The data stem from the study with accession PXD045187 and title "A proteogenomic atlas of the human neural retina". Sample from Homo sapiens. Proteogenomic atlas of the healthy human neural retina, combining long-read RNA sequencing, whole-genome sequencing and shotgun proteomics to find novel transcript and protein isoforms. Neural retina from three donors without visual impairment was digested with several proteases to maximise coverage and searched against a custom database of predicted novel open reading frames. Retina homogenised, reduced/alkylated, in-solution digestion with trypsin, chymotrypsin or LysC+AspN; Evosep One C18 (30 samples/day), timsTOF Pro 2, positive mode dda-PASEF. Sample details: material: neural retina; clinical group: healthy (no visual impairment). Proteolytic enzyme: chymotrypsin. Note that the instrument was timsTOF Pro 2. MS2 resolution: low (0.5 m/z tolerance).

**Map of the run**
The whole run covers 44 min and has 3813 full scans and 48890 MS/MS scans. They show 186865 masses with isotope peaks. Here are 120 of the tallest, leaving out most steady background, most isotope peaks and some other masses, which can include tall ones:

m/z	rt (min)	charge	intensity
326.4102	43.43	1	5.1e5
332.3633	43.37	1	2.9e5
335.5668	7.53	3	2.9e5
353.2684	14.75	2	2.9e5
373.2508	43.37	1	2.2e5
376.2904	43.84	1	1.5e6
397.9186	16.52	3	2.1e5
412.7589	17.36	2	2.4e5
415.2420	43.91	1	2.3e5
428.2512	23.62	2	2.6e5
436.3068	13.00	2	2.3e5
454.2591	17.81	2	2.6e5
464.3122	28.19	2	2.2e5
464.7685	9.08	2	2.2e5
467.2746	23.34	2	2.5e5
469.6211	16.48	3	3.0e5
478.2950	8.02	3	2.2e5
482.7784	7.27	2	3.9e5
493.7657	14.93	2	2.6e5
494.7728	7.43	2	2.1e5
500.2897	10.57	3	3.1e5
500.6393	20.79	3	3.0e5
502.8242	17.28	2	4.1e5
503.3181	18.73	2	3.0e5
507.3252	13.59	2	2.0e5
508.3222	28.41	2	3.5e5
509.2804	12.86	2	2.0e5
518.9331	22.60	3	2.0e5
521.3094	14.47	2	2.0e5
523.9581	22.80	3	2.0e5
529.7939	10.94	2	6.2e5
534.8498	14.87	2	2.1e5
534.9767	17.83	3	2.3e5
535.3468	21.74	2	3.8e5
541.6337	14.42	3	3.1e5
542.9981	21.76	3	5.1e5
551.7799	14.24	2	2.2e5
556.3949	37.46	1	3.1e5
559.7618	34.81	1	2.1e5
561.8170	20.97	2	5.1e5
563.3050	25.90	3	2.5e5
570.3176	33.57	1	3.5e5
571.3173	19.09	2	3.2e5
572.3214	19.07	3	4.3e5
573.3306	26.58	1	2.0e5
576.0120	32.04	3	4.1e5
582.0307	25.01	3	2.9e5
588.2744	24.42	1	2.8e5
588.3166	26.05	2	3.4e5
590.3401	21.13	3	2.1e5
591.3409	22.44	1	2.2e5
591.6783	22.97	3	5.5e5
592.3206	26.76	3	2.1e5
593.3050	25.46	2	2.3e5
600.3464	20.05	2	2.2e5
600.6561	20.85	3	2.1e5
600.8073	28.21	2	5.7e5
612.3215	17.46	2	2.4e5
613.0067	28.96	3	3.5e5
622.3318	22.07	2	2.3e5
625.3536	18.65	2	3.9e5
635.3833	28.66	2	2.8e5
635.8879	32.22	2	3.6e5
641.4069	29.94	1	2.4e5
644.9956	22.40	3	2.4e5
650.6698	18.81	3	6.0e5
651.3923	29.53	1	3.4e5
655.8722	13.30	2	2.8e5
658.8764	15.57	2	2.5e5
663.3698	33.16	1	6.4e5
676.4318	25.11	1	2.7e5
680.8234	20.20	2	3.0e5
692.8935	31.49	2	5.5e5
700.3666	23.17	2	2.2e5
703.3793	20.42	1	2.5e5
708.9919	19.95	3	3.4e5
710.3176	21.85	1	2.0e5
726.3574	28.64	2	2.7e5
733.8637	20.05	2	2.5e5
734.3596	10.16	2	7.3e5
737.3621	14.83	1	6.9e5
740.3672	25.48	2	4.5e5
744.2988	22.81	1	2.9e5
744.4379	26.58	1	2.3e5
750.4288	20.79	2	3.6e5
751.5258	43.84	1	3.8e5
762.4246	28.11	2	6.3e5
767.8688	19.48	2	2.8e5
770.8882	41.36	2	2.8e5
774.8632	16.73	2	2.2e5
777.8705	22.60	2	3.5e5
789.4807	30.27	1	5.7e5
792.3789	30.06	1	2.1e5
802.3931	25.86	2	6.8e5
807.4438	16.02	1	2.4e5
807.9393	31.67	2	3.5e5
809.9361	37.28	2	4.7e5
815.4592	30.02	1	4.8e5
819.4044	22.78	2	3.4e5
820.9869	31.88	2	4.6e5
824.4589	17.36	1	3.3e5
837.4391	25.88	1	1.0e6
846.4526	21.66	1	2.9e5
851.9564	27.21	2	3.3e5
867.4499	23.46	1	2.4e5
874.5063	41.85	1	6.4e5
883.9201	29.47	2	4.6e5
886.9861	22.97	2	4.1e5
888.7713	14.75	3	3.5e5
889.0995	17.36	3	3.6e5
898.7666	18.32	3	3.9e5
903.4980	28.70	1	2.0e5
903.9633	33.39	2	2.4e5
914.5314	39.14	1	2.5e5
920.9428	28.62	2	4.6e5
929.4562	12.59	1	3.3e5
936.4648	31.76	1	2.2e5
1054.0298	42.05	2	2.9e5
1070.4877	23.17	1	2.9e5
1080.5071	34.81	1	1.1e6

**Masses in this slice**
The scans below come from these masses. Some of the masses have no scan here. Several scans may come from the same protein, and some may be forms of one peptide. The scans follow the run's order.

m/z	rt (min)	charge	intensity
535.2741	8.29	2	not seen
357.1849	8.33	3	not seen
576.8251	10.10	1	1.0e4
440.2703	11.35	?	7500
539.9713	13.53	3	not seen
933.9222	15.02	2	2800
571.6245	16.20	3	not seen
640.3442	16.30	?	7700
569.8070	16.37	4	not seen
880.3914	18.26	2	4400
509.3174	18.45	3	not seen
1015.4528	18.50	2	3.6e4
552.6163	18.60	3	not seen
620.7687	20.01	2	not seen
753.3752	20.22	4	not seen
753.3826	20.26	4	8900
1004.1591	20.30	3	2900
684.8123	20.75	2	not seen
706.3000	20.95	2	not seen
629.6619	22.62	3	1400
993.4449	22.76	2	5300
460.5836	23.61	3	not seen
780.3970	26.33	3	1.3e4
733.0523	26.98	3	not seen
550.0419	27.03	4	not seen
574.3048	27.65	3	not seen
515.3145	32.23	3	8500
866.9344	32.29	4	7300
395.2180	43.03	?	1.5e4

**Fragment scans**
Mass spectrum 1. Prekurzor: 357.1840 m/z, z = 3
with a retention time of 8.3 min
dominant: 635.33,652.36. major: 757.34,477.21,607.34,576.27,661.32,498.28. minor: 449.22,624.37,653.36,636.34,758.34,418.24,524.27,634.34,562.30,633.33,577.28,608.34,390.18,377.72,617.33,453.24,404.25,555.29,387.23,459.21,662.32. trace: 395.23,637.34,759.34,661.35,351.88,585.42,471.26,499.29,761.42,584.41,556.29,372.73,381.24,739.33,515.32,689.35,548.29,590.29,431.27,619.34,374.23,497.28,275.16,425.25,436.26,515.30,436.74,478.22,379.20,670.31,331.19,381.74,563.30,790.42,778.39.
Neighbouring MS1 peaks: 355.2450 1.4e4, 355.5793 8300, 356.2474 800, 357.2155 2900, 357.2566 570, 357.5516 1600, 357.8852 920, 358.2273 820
Candidate: KALSDHHVY [99%]
Protein: Fructose-bisphosphate aldolase C (ALDOC, P09972)
Ions assigned: {"y3 +HVY": 418.24, "y4 +H": 555.29, "y5 +D": 670.31, "y6 +S": 757.34, "y6^2+": 379.20, "y8^2+ +AL": 471.26, "b5": 515.32, "b6 +H": 652.36, "b7^2+ +H": 395.23, "b5-H2O": 497.28, "b6 M+1": 653.36, "y6 M+1": 758.34}

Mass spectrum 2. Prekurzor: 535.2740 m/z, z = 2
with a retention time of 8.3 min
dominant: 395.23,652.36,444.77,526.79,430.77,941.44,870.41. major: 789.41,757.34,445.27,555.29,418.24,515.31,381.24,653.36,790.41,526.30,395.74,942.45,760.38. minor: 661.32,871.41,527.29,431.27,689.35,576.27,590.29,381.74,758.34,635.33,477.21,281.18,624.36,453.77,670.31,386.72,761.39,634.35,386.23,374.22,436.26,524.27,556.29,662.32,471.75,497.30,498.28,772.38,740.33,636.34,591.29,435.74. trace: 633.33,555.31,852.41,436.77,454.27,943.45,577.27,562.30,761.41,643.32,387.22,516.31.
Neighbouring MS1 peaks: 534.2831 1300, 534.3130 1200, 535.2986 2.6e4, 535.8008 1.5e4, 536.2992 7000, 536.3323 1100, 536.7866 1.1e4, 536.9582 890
The same neutral mass as scan 1, in a different charge state and at about the same time. Recurring here: scan 1's b5, b6, b7^2+, y3, y4, y5 and y6.
Candidate: KALSDHHVY [99%]
Protein: Fructose-bisphosphate aldolase C (ALDOC, P09972)
Ions assigned: {"y2 +VY": 281.18, "y3 +H": 418.24, "y4 +H": 555.29, "y5 +D": 670.31, "y6 +S": 757.34, "y7 +L": 870.41, "y8 +A": 941.44, "b5": 515.31, "b6 +H": 652.36, "b7 +H": 789.41, "b7^2+": 395.23, "b8^2+ +V": 444.77, "y7-H2O": 852.41, "b5-H2O": 497.30, "b6-H2O": 634.35, "b6-NH3": 635.33, "b7-NH3": 772.38, "p-H2O^2+": 526.30, "b5 M+1": 516.31, "b6-NH3 M+1": 636.34, "b6 M+1": 653.36, "y6 M+1": 758.34, "b7 M+1": 790.41, "y8 M+1": 942.45}

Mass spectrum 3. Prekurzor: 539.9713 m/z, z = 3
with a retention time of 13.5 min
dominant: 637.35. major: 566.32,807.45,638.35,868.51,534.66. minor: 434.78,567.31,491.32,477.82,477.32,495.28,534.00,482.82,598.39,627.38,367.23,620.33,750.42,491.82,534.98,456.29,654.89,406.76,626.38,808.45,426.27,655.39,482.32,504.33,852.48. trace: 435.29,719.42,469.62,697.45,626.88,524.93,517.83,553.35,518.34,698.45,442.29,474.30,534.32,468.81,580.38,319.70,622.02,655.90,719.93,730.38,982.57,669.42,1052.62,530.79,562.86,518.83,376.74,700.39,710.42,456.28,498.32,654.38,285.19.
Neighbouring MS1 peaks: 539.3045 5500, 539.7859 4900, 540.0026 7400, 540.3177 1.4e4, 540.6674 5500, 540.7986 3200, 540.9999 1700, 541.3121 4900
Candidate: IKRAEVNGLAAQGKY [99%]
Protein: Fructose-bisphosphate aldolase C (ALDOC, P09972)
Ions assigned: {"y3 +GKY": 367.23, "y4 +Q": 495.28, "y5 +A": 566.32, "y6 +A": 637.35, "y7 +L": 750.42, "y8 +G": 807.45, "b5": 598.39, "b6 +V": 697.45, "b8 +NG": 868.51, "b8^2+": 434.78, "b9^2+ +L": 491.32, "b10 +A": 1052.62, "b12^2+ +AQ": 626.38, "b13^2+ +G": 654.89, "y6-NH3": 620.33, "b5-H2O": 580.38, "b9-H2O^2+": 482.32, "b10-H2O^2+": 517.83, "b11-H2O^2+": 553.35, "a6": 669.42, "p-H2O^3+": 534.00, "y6 M+1": 638.35, "y8 M+1": 808.45}

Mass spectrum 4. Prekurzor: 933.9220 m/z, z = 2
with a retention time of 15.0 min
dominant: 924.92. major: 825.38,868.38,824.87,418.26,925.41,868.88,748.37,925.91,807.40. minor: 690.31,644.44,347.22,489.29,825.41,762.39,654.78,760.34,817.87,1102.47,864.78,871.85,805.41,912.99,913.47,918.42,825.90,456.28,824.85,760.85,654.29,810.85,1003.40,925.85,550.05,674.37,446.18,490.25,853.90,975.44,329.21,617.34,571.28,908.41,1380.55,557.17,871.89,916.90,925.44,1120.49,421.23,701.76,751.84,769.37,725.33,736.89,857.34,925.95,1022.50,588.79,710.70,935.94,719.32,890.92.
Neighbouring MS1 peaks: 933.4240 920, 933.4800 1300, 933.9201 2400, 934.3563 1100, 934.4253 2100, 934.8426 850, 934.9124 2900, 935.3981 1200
Candidate: AAQGKYEGSGEDGGAAAQSL [99%]
Protein: Fructose-bisphosphate aldolase C (ALDOC, P09972)
Ions assigned: {"y3 +QSL": 347.22, "y4 +A": 418.26, "y5 +A": 489.29, "y7 +GA": 617.34, "y8 +G": 674.37, "y10 +ED": 918.42, "y11 +G": 975.44, "b5": 456.28, "b7 +YE": 748.37, "b8 +G": 805.41, "b18^2+": 824.87, "b19^2+ +S": 868.38, "y3-H2O": 329.21, "y13-NH3": 1102.47, "p-H2O^2+": 924.92}

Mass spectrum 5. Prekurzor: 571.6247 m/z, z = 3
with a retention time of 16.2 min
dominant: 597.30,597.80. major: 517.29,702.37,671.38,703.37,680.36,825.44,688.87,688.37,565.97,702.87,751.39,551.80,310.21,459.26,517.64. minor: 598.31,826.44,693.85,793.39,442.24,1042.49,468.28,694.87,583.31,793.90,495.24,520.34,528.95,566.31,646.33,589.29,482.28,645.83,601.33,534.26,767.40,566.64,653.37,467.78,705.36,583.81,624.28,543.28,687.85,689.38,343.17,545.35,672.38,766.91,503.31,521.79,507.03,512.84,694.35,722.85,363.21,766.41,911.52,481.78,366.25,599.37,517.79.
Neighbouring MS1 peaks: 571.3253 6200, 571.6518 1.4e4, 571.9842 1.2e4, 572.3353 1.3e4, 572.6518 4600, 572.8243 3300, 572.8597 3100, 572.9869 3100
Candidate: KPNMVTPGHAC(cam)PIKY [99%]
Protein: Fructose-bisphosphate aldolase C (ALDOC, P09972)
Ions assigned: {"y2 +KY": 310.21, "y4 +PI": 520.34, "y5 +C(cam)": 680.36, "y6 +A": 751.39, "y9 +PGH": 1042.49, "y9^2+": 521.79, "b6": 671.38, "b8 +PG": 825.44, "b9^2+ +H": 481.78, "b10^2+ +A": 517.29, "b11^2+ +C(cam)": 597.30, "b12^2+ +P": 645.83, "b13^2+ +I": 702.37, "b14^2+ +K": 766.41, "y4-NH3": 503.31, "b6-H2O": 653.37, "p-H2O^3+": 565.97, "b6 M+1": 672.38, "b8 M+1": 826.44}

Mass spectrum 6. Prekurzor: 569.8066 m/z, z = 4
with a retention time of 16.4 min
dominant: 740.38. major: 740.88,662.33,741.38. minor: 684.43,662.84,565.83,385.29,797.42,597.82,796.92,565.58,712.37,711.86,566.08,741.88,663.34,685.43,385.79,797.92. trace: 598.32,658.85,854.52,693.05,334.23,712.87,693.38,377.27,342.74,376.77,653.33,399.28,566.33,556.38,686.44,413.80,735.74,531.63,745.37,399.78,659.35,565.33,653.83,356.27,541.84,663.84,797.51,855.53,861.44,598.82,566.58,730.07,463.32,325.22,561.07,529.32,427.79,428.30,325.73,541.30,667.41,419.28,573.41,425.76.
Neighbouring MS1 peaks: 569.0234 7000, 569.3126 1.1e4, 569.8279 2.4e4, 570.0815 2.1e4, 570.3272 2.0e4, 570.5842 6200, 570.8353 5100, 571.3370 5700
Candidate: AKRLSQIGVENTEENRRLY [99%]
Protein: Fructose-bisphosphate aldolase C (ALDOC, P09972)
Ions assigned: {"y9^2+": 597.82, "y10^2+ +E": 662.33, "y11^2+ +V": 711.86, "y12^2+ +G": 740.38, "y13^2+ +I": 796.92, "b3 +AKR": 356.27, "b5 +LS": 556.38, "b6 +Q": 684.43, "b7 +I": 797.42, "b8 +G": 854.52, "p-H2O^4+": 565.58, "b6 M+1": 685.43, "b8 M+1": 855.53}

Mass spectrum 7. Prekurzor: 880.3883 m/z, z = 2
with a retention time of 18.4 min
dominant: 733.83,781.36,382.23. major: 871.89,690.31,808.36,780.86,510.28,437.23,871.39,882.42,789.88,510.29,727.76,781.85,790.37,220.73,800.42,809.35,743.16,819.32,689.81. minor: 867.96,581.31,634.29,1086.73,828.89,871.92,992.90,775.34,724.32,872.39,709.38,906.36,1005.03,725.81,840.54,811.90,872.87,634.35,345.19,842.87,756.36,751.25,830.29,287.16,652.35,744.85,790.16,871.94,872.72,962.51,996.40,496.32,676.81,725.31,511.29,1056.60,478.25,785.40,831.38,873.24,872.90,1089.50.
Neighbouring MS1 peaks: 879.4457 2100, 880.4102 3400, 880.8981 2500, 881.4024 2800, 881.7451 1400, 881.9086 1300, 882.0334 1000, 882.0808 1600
Candidate: GKYEGSGEDGGAAAQSLY [90%]
Protein: Fructose-bisphosphate aldolase C (ALDOC, P09972)
Ions assigned: {"y3 +SLY": 382.23, "y4 +Q": 510.28, "y5 +A": 581.31, "y6 +A": 652.35, "b4": 478.25, "b8": 808.36, "b15^2+": 689.81, "b17^2+ +SL": 789.88, "y6-H2O": 634.35, "b8-H2O": 790.37, "b9-NH3": 906.36, "p-H2O^2+": 871.39, "b8 M+1": 809.35}

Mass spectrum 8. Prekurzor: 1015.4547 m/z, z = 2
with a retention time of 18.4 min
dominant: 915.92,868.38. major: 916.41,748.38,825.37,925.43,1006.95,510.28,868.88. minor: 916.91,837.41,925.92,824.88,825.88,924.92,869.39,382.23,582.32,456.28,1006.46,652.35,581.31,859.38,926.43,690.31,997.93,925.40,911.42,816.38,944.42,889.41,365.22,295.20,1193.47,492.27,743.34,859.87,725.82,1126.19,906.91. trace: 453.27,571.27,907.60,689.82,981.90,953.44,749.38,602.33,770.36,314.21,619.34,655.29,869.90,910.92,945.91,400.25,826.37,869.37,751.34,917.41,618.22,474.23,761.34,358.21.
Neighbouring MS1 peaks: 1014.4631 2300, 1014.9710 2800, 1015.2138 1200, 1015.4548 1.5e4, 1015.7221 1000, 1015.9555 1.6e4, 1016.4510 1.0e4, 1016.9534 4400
Relative to scan 4, this peptide measures about 163.07 Da heavier. Shared peaks include scan 4's b5, b7 and b19^2+. Shifted by that mass: that scan's y3 to 510.28 (y4 here), y4 to 581.31 (y5 here), y5 to 652.35 (y6 here), y8 to 837.41 (y9 here).
Candidate: AAQGKYEGSGEDGGAAAQSLY [99%]
Protein: Fructose-bisphosphate aldolase C (ALDOC, P09972)
Ions assigned: {"y2 +LY": 295.20, "y3 +S": 382.23, "y4 +Q": 510.28, "y5 +A": 581.31, "y6 +A": 652.35, "y9 +GGA": 837.41, "y19^2+": 944.42, "b5": 456.28, "b6 +Y": 619.34, "b7 +E": 748.38, "b12": 1193.47, "b19^2+": 868.38, "y4-H2O": 492.27, "b6-NH3": 602.33, "p-H2O^2+": 1006.95, "b7 M+1": 749.38}

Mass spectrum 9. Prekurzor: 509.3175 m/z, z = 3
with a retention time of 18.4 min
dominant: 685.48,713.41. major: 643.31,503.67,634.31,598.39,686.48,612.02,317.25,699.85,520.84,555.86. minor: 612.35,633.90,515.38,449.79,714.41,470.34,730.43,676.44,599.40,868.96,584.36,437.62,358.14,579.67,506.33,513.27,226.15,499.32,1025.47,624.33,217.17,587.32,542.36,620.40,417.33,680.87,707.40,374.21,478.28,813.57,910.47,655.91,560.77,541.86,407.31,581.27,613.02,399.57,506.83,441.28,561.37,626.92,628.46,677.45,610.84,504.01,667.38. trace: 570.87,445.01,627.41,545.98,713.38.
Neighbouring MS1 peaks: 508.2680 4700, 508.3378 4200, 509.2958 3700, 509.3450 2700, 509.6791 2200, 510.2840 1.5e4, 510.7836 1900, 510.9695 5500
Candidate: VRTIQDKGIVVGIK [99%]
Protein: Fructose-bisphosphate aldolase C (ALDOC, P09972)
Ions assigned: {"y3 +GIK": 317.25, "y5 +VV": 515.38, "y6 +I": 628.46, "y7 +G": 685.48, "y8 +K": 813.57, "y8^2+": 407.31, "b4": 470.34, "b5 +Q": 598.39, "b6 +D": 713.41, "b8^2+ +KG": 449.79, "b9^2+ +I": 506.33, "b10^2+ +V": 555.86, "b12^2+ +VG": 634.31, "p-H2O^3+": 503.67, "b5 M+1": 599.40, "y7 M+1": 686.48, "b6 M+1": 714.41}

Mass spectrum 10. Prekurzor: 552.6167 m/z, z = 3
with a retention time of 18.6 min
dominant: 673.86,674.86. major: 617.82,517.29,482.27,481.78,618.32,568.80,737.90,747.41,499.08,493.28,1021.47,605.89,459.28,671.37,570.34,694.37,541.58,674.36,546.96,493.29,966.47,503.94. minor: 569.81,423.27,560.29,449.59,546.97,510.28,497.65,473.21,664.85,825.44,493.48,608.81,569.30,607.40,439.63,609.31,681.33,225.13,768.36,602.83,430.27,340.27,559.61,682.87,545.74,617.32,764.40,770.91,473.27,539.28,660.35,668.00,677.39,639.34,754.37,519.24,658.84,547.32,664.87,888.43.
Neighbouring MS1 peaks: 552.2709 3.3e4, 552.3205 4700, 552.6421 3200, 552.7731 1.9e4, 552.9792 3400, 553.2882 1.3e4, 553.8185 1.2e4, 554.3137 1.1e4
Compared with scan 5, this peptide measures about 57.02 Da lighter. Shared peaks include scan 5's b6, b8, b9^2+ and b10^2+. Shifted by that mass, divided by the ion's charge: that scan's b11^2+ to 568.80, b12^2+ to 617.32, b13^2+ to 673.86, b14^2+ to 737.90, y6 to 694.37.
Candidate: KPNMVTPGHACPIKY [99%]
Protein: Fructose-bisphosphate aldolase C (ALDOC, P09972)
Ions assigned: {"y3 +IKY": 423.27, "y6 +ACP": 694.37, "y8 +GH": 888.43, "y9^2+ +P": 493.28, "y12^2+ +MVT": 658.84, "y14^2+ +PN": 764.40, "b3 +KPN": 340.27, "b5 +MV": 570.34, "b6 +T": 671.37, "b7 +P": 768.36, "b8 +G": 825.44, "b9^2+ +H": 481.78, "b10^2+ +A": 517.29, "b11^2+ +C": 568.80, "b12^2+ +P": 617.32, "b13^2+ +I": 673.86, "b14^2+ +K": 737.90, "y6-NH3": 677.39, "b13-H2O^2+": 664.85, "p-H2O^3+": 546.96}

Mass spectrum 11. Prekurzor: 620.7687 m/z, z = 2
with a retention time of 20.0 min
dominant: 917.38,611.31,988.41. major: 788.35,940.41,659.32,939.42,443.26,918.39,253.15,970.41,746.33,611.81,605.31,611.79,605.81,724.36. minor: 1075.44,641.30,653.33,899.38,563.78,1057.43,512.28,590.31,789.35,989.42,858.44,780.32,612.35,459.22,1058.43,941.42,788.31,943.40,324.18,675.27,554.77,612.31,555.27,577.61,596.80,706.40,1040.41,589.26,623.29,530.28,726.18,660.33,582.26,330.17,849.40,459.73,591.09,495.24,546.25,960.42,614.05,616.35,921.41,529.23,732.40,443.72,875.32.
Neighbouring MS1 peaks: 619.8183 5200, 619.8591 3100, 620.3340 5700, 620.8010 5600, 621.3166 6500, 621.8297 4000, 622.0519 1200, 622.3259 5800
Candidate: LSGGQSEEEASF [99%]
Protein: Fructose-bisphosphate aldolase C (ALDOC, P09972)
Ions assigned: {"y2 +SF": 253.15, "y3 +A": 324.18, "y5 +EE": 582.26, "y10": 1040.41, "b5": 443.26, "b6 +S": 530.28, "b7 +E": 659.32, "b8 +E": 788.35, "b9 +E": 917.38, "b10 +A": 988.41, "b11 +S": 1075.44, "y7-H2O": 780.32, "b6-H2O": 512.28, "b7-H2O": 641.30, "b9-H2O": 899.38, "b10-H2O": 970.41, "b11-H2O": 1057.43, "a10": 960.42, "p-H2O^2+": 611.31, "b7 M+1": 660.33, "b8 M+1": 789.35, "b9 M+1": 918.39, "b10 M+1": 989.42}

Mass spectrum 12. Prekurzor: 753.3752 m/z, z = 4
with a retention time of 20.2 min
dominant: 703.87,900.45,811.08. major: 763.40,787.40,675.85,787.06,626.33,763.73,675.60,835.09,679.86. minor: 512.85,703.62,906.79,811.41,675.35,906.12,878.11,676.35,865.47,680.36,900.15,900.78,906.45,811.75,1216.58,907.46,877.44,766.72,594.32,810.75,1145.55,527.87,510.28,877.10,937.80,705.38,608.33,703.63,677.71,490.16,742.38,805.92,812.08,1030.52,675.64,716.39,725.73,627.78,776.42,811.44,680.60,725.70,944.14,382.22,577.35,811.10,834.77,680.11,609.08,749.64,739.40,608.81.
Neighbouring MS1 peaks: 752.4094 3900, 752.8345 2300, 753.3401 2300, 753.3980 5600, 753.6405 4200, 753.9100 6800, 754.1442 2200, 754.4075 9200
Candidate: IKRAEVNGLAAQGKYEGSGEDGGAAAQSLY [90%]
Protein: Fructose-bisphosphate aldolase C (ALDOC, P09972)
Ions assigned: {"y3 +SLY": 382.22, "y4 +Q": 510.28, "b7": 811.41, "b12^2+": 626.33, "b23^3+": 763.73, "b24^3+ +A": 787.40, "b25^3+ +A": 811.08, "y7-H2O": 705.38}

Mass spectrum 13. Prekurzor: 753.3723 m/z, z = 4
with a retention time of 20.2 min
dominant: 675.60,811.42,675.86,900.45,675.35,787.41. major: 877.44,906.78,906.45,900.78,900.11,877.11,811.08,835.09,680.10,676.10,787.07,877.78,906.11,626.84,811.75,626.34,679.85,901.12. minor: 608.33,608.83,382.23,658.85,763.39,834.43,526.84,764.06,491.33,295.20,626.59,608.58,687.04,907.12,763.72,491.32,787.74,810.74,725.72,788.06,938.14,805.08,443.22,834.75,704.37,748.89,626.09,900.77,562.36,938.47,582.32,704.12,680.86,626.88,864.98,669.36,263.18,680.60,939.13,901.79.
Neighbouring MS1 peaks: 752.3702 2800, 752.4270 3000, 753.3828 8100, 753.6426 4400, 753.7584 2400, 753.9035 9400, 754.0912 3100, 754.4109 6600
The same precursor as scan 12 and at about the same time. The peaks in common include that scan's b7, b12^2+ and y3.
Candidate: IKRAEVNGLAAQGKYEGSGEDGGAAAQSLY [90%]
Protein: Fructose-bisphosphate aldolase C (ALDOC, P09972)
Ions assigned: {"y2 +LY": 295.20, "y3 +S": 382.23, "b7": 811.42, "b9^2+ +GL": 491.33, "b10^2+ +A": 526.84, "b11^2+ +A": 562.36, "b12^2+ +Q": 626.34, "b16^2+": 864.98, "y8-NH3 or b23^3+": 763.39, "p-H2O^4+": 748.89}

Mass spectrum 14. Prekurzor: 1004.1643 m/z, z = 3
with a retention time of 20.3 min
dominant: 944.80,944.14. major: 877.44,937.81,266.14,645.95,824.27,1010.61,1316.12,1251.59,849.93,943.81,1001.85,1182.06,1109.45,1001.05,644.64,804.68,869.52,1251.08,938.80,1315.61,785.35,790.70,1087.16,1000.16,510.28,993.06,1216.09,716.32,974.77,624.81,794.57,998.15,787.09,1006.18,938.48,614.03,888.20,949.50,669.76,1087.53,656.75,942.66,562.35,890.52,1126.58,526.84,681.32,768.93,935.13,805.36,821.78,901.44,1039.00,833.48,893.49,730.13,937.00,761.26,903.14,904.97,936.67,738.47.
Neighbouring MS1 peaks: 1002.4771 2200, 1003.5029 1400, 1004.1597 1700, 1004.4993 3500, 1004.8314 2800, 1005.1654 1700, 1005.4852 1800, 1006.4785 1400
Candidate: IKRAEVNGLAAQGKYEGSGEDGGAAAQSLY [90%]
Protein: Fructose-bisphosphate aldolase C (ALDOC, P09972)
Ions assigned: {"y4": 510.28, "y19^2+": 944.80, "b10^2+": 526.84, "b11^2+ +A": 562.35, "b17^2+": 893.49, "b18^2+ +S": 937.00, "b21^2+ +GED": 1087.53, "b25^2+": 1216.09, "b26^2+ +A": 1251.08, "b27^2+ +Q": 1315.61}

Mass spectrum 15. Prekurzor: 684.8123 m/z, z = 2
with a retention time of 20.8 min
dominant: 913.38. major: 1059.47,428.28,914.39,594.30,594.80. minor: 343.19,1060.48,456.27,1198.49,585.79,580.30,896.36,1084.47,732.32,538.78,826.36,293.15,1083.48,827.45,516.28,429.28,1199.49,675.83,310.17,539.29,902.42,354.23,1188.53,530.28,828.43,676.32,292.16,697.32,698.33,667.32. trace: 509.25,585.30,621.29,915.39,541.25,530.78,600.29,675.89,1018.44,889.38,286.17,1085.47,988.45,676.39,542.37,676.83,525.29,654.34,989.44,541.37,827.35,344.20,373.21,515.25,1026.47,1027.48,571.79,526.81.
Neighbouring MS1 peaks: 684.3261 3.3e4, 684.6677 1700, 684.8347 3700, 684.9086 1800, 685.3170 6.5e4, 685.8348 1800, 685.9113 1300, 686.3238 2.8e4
Candidate: GLDGLSERC(cam)AQY [99%]
Protein: Fructose-bisphosphate aldolase C (ALDOC, P09972) (or a close relative)
Ions assigned: {"y2 +QY": 310.17, "y4 +C(cam)A": 541.25, "y5 +R": 697.32, "y6 +E": 826.36, "y7 +S": 913.38, "y8 +L": 1026.47, "y9 +G": 1083.48, "y10 +D": 1198.49, "b3 +GLD": 286.17, "b4 +G": 343.19, "b5 +L": 456.27, "b9": 988.45, "b10 +A": 1059.47, "b10^2+": 530.28, "b11^2+ +Q": 594.30, "y2-H2O": 292.16, "y2-NH3": 293.15, "y7-NH3": 896.36, "b6-H2O": 525.29, "b7-H2O": 654.34, "a5": 428.28, "a6": 515.25, "p-H2O^2+": 675.83, "y6 M+1": 827.35, "y7 M+1": 914.39, "b10 M+1": 1060.48, "y10 M+1": 1199.49}

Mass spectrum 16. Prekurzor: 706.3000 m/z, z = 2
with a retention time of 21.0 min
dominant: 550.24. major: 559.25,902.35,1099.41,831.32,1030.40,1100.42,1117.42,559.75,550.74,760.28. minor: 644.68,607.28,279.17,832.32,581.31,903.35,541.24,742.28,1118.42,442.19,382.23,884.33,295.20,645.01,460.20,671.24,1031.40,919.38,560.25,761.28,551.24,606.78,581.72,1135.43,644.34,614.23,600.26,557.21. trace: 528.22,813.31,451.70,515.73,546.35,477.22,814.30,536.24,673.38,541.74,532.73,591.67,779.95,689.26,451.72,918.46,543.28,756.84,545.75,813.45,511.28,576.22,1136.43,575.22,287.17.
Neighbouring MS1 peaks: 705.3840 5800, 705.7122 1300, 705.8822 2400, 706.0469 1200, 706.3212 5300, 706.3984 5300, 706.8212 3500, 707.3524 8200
Relative to scan 7, this peptide measures about 348.18 Da lighter. The peaks in common include that scan's y3 and y5. Shifted by that mass: scan 7's b8 to 460.20 (b5 here).
Candidate: EGSGEDGGAAAQSLY [99%]
Protein: Fructose-bisphosphate aldolase C (ALDOC, P09972)
Ions assigned: {"y2 +LY": 295.20, "y3 +S": 382.23, "y5 +AQ": 581.31, "b5": 460.20, "b6 +D": 575.22, "b8 +GG": 689.26, "b9 +A": 760.28, "b10 +A": 831.32, "b11 +A": 902.35, "b12 +Q": 1030.40, "b13 +S": 1117.42, "b5-H2O": 442.19, "b6-H2O": 557.21, "b7-H2O": 614.23, "b8-H2O": 671.24, "b9-H2O": 742.28, "b10-H2O": 813.31, "b11-H2O": 884.33, "b13-H2O": 1099.41, "b9 M+1": 761.28, "b10 M+1": 832.32, "b11 M+1": 903.35, "b12 M+1": 1031.40, "b13-H2O M+1": 1100.42, "b13 M+1": 1118.42}

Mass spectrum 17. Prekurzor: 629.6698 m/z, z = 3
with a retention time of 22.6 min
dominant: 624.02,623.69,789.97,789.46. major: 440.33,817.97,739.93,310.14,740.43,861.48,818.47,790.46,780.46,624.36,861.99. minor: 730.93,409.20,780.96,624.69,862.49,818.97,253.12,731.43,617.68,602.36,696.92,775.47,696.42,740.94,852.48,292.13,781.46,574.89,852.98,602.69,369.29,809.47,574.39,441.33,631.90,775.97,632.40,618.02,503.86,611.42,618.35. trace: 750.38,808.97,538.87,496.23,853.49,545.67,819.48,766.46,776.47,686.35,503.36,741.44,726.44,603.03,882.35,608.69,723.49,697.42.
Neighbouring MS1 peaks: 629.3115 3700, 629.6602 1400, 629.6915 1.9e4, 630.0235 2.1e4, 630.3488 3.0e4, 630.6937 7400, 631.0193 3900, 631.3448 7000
Candidate: RIVAPGKGILAADESVGSM(ox) [99%]
Protein: Fructose-bisphosphate aldolase C (ALDOC, P09972)
Ions assigned: {"y2 +SM(ox)": 253.12, "y3 +G": 310.14, "y4 +V": 409.20, "y5 +S": 496.23, "y9": 882.35, "b3 +RIV": 369.29, "b4 +A": 440.33, "b10^2+": 503.36, "b11^2+ +A": 538.87, "b12^2+ +A": 574.39, "b13^2+ +D": 631.90, "b14^2+ +E": 696.42, "b15^2+ +S": 739.93, "b16^2+ +V": 789.46, "b17^2+ +G": 817.97, "b18^2+ +S": 861.48, "y3-H2O": 292.13, "b16-H2O^2+": 780.46, "p-H2O^3+": 624.02, "b4 M+1": 441.33}

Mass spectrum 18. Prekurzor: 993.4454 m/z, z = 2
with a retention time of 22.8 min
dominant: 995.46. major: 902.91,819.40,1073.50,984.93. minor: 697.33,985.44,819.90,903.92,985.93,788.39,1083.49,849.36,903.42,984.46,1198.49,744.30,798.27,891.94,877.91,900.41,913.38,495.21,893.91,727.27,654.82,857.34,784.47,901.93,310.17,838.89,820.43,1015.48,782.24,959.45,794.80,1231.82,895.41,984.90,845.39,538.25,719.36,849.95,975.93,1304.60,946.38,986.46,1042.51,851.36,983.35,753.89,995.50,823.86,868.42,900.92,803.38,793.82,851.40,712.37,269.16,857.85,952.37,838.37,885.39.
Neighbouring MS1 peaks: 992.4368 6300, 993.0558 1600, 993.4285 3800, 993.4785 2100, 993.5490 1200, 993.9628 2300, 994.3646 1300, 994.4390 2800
Compared with scan 15, the neutral mass is about 617.27 Da heavier. Recurring here: scan 15's y2, y5, y7, y9 and y10. Moved by the same mass, divided by the ion's charge: that scan's b3 to 903.42 (b9 here), b5 to 1073.50 (b11 here), b11^2+ to 902.91 (b17^2+ here).
Candidate: GETTTQGLDGLSERC(cam)AQY [99%]
Protein: Fructose-bisphosphate aldolase C (ALDOC, P09972) (or a close relative)
Ions assigned: {"y2 +QY": 310.17, "y5 +RC(cam)A": 697.33, "y7 +SE": 913.38, "y9 +GL": 1083.49, "y10 +D": 1198.49, "y15^2+": 849.95, "y16^2+ +T": 900.41, "b8": 788.39, "b9 +D": 903.42, "b11 +GL": 1073.50, "b17^2+": 902.91, "y7-H2O": 895.41, "b9-H2O": 885.39, "p-H2O^2+": 984.93}

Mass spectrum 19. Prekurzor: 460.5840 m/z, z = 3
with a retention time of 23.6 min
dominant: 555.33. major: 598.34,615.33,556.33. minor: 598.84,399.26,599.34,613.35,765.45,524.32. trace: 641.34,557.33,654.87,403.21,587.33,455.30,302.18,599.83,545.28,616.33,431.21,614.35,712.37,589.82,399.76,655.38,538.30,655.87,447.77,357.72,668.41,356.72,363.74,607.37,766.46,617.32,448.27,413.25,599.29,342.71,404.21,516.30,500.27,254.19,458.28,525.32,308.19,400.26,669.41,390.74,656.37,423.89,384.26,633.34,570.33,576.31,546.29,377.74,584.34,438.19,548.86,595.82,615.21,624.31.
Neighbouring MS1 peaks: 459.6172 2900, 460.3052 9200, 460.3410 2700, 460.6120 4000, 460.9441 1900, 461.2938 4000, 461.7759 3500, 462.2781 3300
Candidate: AINRC(cam)PLPRPW [99%]
Protein: Fructose-bisphosphate aldolase C (ALDOC, P09972)
Ions assigned: {"y2 +PW": 302.18, "y3 +R": 458.28, "y4 +P": 555.33, "y5 +L": 668.41, "y6 +P": 765.45, "y9^2+ +NRC(cam)": 598.34, "y9^3+": 399.26, "y10^2+ +I": 654.87, "b4": 455.30, "b5 +C(cam)": 615.33, "b5^2+": 308.19, "b6 +P": 712.37, "b6^2+": 356.72, "b7^2+ +L": 413.25, "y4-NH3": 538.30, "y4 M+1": 556.33, "b5 M+1": 616.33, "y6 M+1": 766.46}

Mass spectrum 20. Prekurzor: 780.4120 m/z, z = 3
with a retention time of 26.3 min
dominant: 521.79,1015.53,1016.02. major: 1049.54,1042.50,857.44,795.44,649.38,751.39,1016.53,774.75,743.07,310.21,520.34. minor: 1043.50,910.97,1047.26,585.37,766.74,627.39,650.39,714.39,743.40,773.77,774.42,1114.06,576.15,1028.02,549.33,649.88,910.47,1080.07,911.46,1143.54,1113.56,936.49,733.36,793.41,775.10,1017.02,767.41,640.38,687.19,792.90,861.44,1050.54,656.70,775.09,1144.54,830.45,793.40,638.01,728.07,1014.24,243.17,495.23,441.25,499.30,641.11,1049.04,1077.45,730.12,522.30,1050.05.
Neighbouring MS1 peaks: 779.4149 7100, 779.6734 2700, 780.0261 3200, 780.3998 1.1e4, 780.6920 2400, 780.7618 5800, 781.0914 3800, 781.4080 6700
Relative to scan 5, the neutral mass is about 626.36 Da heavier. Shared peaks include scan 5's y2, y4, y6, y9 and y9^2+. Moved by the same mass, divided by the ion's charge: scan 5's b10^2+ to 830.45 (b16^2+ here), b11^2+ to 910.47 (b17^2+ here), b13^2+ to 1015.53 (b19^2+ here), b14^2+ to 1080.07 (b20^2+ here).
Candidate: LEGTLLKPNMVTPGHAC(cam)PIKY [99%]
Protein: Fructose-bisphosphate aldolase C (ALDOC, P09972)
Ions assigned: {"y2 +KY": 310.21, "y4 +PI": 520.34, "y6 +AC(cam)": 751.39, "y9 +PGH": 1042.50, "y9^2+": 521.79, "y10 +T": 1143.54, "y14^2+": 792.90, "y19^2+": 1049.54, "y20^2+ +E": 1114.06, "y20^3+": 743.07, "b2 +LE": 243.17, "b6": 627.39, "b10^2+": 549.33, "b12^2+ +VT": 649.38, "b16^2+": 830.45, "b17^2+ +C(cam)": 910.47, "b19^2+ +PI": 1015.53, "b20^2+ +K": 1080.07, "y6-H2O": 733.36, "p-H2O^3+": 774.75, "y9 M+1": 1043.50, "y10 M+1": 1144.54}

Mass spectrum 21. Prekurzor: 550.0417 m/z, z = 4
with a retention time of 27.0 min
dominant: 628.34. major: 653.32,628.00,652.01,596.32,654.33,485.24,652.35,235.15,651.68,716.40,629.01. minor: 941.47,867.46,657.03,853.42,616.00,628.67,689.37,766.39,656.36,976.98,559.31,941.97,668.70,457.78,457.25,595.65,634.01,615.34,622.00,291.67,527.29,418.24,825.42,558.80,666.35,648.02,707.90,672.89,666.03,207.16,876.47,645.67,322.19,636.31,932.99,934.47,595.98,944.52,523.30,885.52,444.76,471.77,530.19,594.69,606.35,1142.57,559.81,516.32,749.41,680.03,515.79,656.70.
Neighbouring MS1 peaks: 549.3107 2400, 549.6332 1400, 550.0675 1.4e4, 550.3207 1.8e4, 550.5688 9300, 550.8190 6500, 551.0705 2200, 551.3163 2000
Candidate: PHSYPALSAEQKKELSDIAL [99%]
Protein: Fructose-bisphosphate aldolase C (ALDOC, P09972)
Ions assigned: {"y8^2+": 444.76, "y12^2+": 672.89, "y13^2+ +S": 716.40, "b2 +PH": 235.15, "b3 +S": 322.19, "b4 +Y": 485.24, "b5^2+ +P": 291.67, "b6 +A": 653.32, "b7 +L": 766.39, "b8 +S": 853.42, "b10^2+ +AE": 527.29, "b17^2+": 941.47, "b17^3+": 628.00, "a2": 207.16, "a4": 457.25, "a8": 825.42}

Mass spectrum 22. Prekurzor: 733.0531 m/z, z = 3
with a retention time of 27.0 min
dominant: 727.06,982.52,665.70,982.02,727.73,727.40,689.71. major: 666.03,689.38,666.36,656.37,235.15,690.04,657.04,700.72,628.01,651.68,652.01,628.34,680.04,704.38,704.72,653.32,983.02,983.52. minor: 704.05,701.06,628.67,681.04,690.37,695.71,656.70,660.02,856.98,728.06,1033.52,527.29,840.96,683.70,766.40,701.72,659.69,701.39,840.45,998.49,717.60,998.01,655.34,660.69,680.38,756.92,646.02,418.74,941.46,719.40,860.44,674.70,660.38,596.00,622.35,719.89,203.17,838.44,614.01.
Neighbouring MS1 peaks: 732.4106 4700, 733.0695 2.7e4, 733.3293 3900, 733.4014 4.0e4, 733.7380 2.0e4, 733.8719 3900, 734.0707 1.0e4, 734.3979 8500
Same neutral mass as scan 21, at another charge and at about the same time. Recurring here: that scan's b2, b6, b7, b10^2+ and b17^2+.
Candidate: PHSYPALSAEQKKELSDIAL [99%]
Protein: Fructose-bisphosphate aldolase C (ALDOC, P09972)
Ions assigned: {"y2 +AL": 203.17, "y16^2+": 856.98, "y18^2+ +SY": 982.52, "y19^3+ +H": 700.72, "b2 +PH": 235.15, "b6": 653.32, "b7 +L": 766.40, "b10^2+ +SAE": 527.29, "b13^2+ +QKK": 719.40, "b15^2+ +EL": 840.45, "b17^2+ +SD": 941.46, "b18^2+ +I": 998.01, "b18^3+": 666.03, "b19^2+ +A": 1033.52, "b19^3+": 689.71, "b17^3+ or y11-H2O^2+": 628.34, "b12^2+ or y18^3+": 655.34, "p-H2O^3+": 727.06}

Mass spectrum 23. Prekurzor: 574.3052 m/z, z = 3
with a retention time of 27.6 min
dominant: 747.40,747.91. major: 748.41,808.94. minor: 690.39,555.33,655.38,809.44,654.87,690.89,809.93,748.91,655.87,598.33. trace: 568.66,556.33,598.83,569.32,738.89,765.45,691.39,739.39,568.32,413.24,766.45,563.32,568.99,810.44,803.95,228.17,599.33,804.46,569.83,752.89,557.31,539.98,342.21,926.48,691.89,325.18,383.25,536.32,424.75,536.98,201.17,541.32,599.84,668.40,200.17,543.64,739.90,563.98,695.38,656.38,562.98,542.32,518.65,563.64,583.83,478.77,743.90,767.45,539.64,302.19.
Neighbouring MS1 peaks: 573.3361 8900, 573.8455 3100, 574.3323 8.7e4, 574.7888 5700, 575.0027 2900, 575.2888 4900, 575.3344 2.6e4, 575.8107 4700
Relative to scan 19, the neutral mass is about 341.16 Da heavier. Recurring here: scan 19's y2, y4, y5, y6, y9^2+ and y10^2+. Shifted by that mass, divided by the ion's charge: that scan's b5^2+ to 478.77 (b8^2+ here), b7^2+ to 583.83 (b10^2+ here).
Candidate: NLNAINRC(cam)PLPRPW [99%]
Protein: Fructose-bisphosphate aldolase C (ALDOC, P09972)
Ions assigned: {"y2 +PW": 302.19, "y4 +PR": 555.33, "y5 +L": 668.40, "y6 +P": 765.45, "y8^2+ +RC(cam)": 541.32, "y9^2+ +N": 598.33, "y10^2+ +I": 654.87, "y11^2+ +A": 690.39, "y13^2+ +LN": 803.95, "b2 +NL": 228.17, "b3 +N": 342.21, "b4 +A": 413.24, "b8^2+": 478.77, "b10^2+ +PL": 583.83, "b3-NH3": 325.18, "a2": 200.17, "y12^2+ or y6-H2O": 747.40, "p-H2O^3+": 568.66, "y4 M+1": 556.33}

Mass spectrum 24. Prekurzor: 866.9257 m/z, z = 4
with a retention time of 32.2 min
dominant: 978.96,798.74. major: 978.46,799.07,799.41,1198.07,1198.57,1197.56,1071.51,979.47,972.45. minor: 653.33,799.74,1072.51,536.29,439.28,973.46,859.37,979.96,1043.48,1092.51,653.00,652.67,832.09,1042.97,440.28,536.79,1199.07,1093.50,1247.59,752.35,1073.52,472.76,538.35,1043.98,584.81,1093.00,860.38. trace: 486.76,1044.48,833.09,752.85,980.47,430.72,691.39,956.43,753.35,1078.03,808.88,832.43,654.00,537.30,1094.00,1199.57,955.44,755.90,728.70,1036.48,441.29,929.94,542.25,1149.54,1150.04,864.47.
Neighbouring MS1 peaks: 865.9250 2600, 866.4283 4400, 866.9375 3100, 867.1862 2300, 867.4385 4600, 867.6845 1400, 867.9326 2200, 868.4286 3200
Candidate: ASIC(cam)QQNGIVPIVEPEILPDGDHDLKRC(cam)QY [90%]
Protein: Fructose-bisphosphate aldolase C (ALDOC, P09972) (or a close relative)
Ions assigned: {"y12^2+": 752.35, "y13^2+ +L": 808.88, "y15^2+ +EI": 929.94, "y16^2+ +P": 978.96, "y16^3+": 653.00, "y17^2+ +E": 1042.97, "y18^2+ +V": 1092.51, "y20^2+ +PI": 1198.07, "y20^3+": 798.74, "y21^2+ +V": 1247.59, "y21^3+": 832.09, "b8": 859.37, "b9 +I": 972.45, "b10 +V": 1071.51, "b5-H2O": 542.25, "b9-NH3": 955.44, "b8 M+1": 860.38, "b9 M+1": 973.46, "b10 M+1": 1072.51}

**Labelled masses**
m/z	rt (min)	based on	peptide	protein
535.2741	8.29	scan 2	KALSDHHVY	ALDOC
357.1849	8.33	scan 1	KALSDHHVY	ALDOC
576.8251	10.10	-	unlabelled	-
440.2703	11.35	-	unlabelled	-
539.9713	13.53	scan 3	IKRAEVNGLAAQGKY	ALDOC
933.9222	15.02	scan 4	AAQGKYEGSGEDGGAAAQSL	ALDOC
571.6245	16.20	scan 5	KPNMVTPGHAC(cam)PIKY	ALDOC
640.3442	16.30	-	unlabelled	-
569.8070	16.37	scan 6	AKRLSQIGVENTEENRRLY	ALDOC
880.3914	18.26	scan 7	GKYEGSGEDGGAAAQSLY	ALDOC
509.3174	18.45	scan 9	VRTIQDKGIVVGIK	ALDOC
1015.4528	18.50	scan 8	AAQGKYEGSGEDGGAAAQSLY	ALDOC
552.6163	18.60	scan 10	KPNMVTPGHACPIKY	ALDOC
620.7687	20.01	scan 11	LSGGQSEEEASF	ALDOC
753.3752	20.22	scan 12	IKRAEVNGLAAQGKYEGSGEDGGAAAQSLY	ALDOC
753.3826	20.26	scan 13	IKRAEVNGLAAQGKYEGSGEDGGAAAQSLY	ALDOC
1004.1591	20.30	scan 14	IKRAEVNGLAAQGKYEGSGEDGGAAAQSLY	ALDOC
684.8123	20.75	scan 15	GLDGLSERC(cam)AQY	ALDOC (or a close relative)
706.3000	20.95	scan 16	EGSGEDGGAAAQSLY	ALDOC
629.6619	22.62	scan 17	RIVAPGKGILAADESVGSM(ox)	ALDOC
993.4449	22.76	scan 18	GETTTQGLDGLSERC(cam)AQY	ALDOC (or a close relative)
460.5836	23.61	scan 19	AINRC(cam)PLPRPW	ALDOC
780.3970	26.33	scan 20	LEGTLLKPNMVTPGHAC(cam)PIKY	ALDOC
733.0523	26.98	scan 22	PHSYPALSAEQKKELSDIAL	ALDOC
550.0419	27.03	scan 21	PHSYPALSAEQKKELSDIAL	ALDOC
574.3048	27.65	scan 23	NLNAINRC(cam)PLPRPW	ALDOC
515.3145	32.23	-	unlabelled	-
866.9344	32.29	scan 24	ASIC(cam)QQNGIVPIVEPEILPDGDHDLKRC(cam)QY	ALDOC (or a close relative)
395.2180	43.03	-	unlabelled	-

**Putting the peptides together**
- Scans 1, 2, 3, 4, 5, 6, 7, 8, 9, 10, 11, 12, 13, 14, 15, 16, 17, 18, 19, 20, 21, 22, 23 and 24: 19 peptides of Fructose-bisphosphate aldolase C (ALDOC, P09972). These scans cover residues 2-59, 95-108, 121-138, 175-204, 215-244, 271-296 and 329-358 of its 364 residues. 3 of the peptides could also come from a close relative.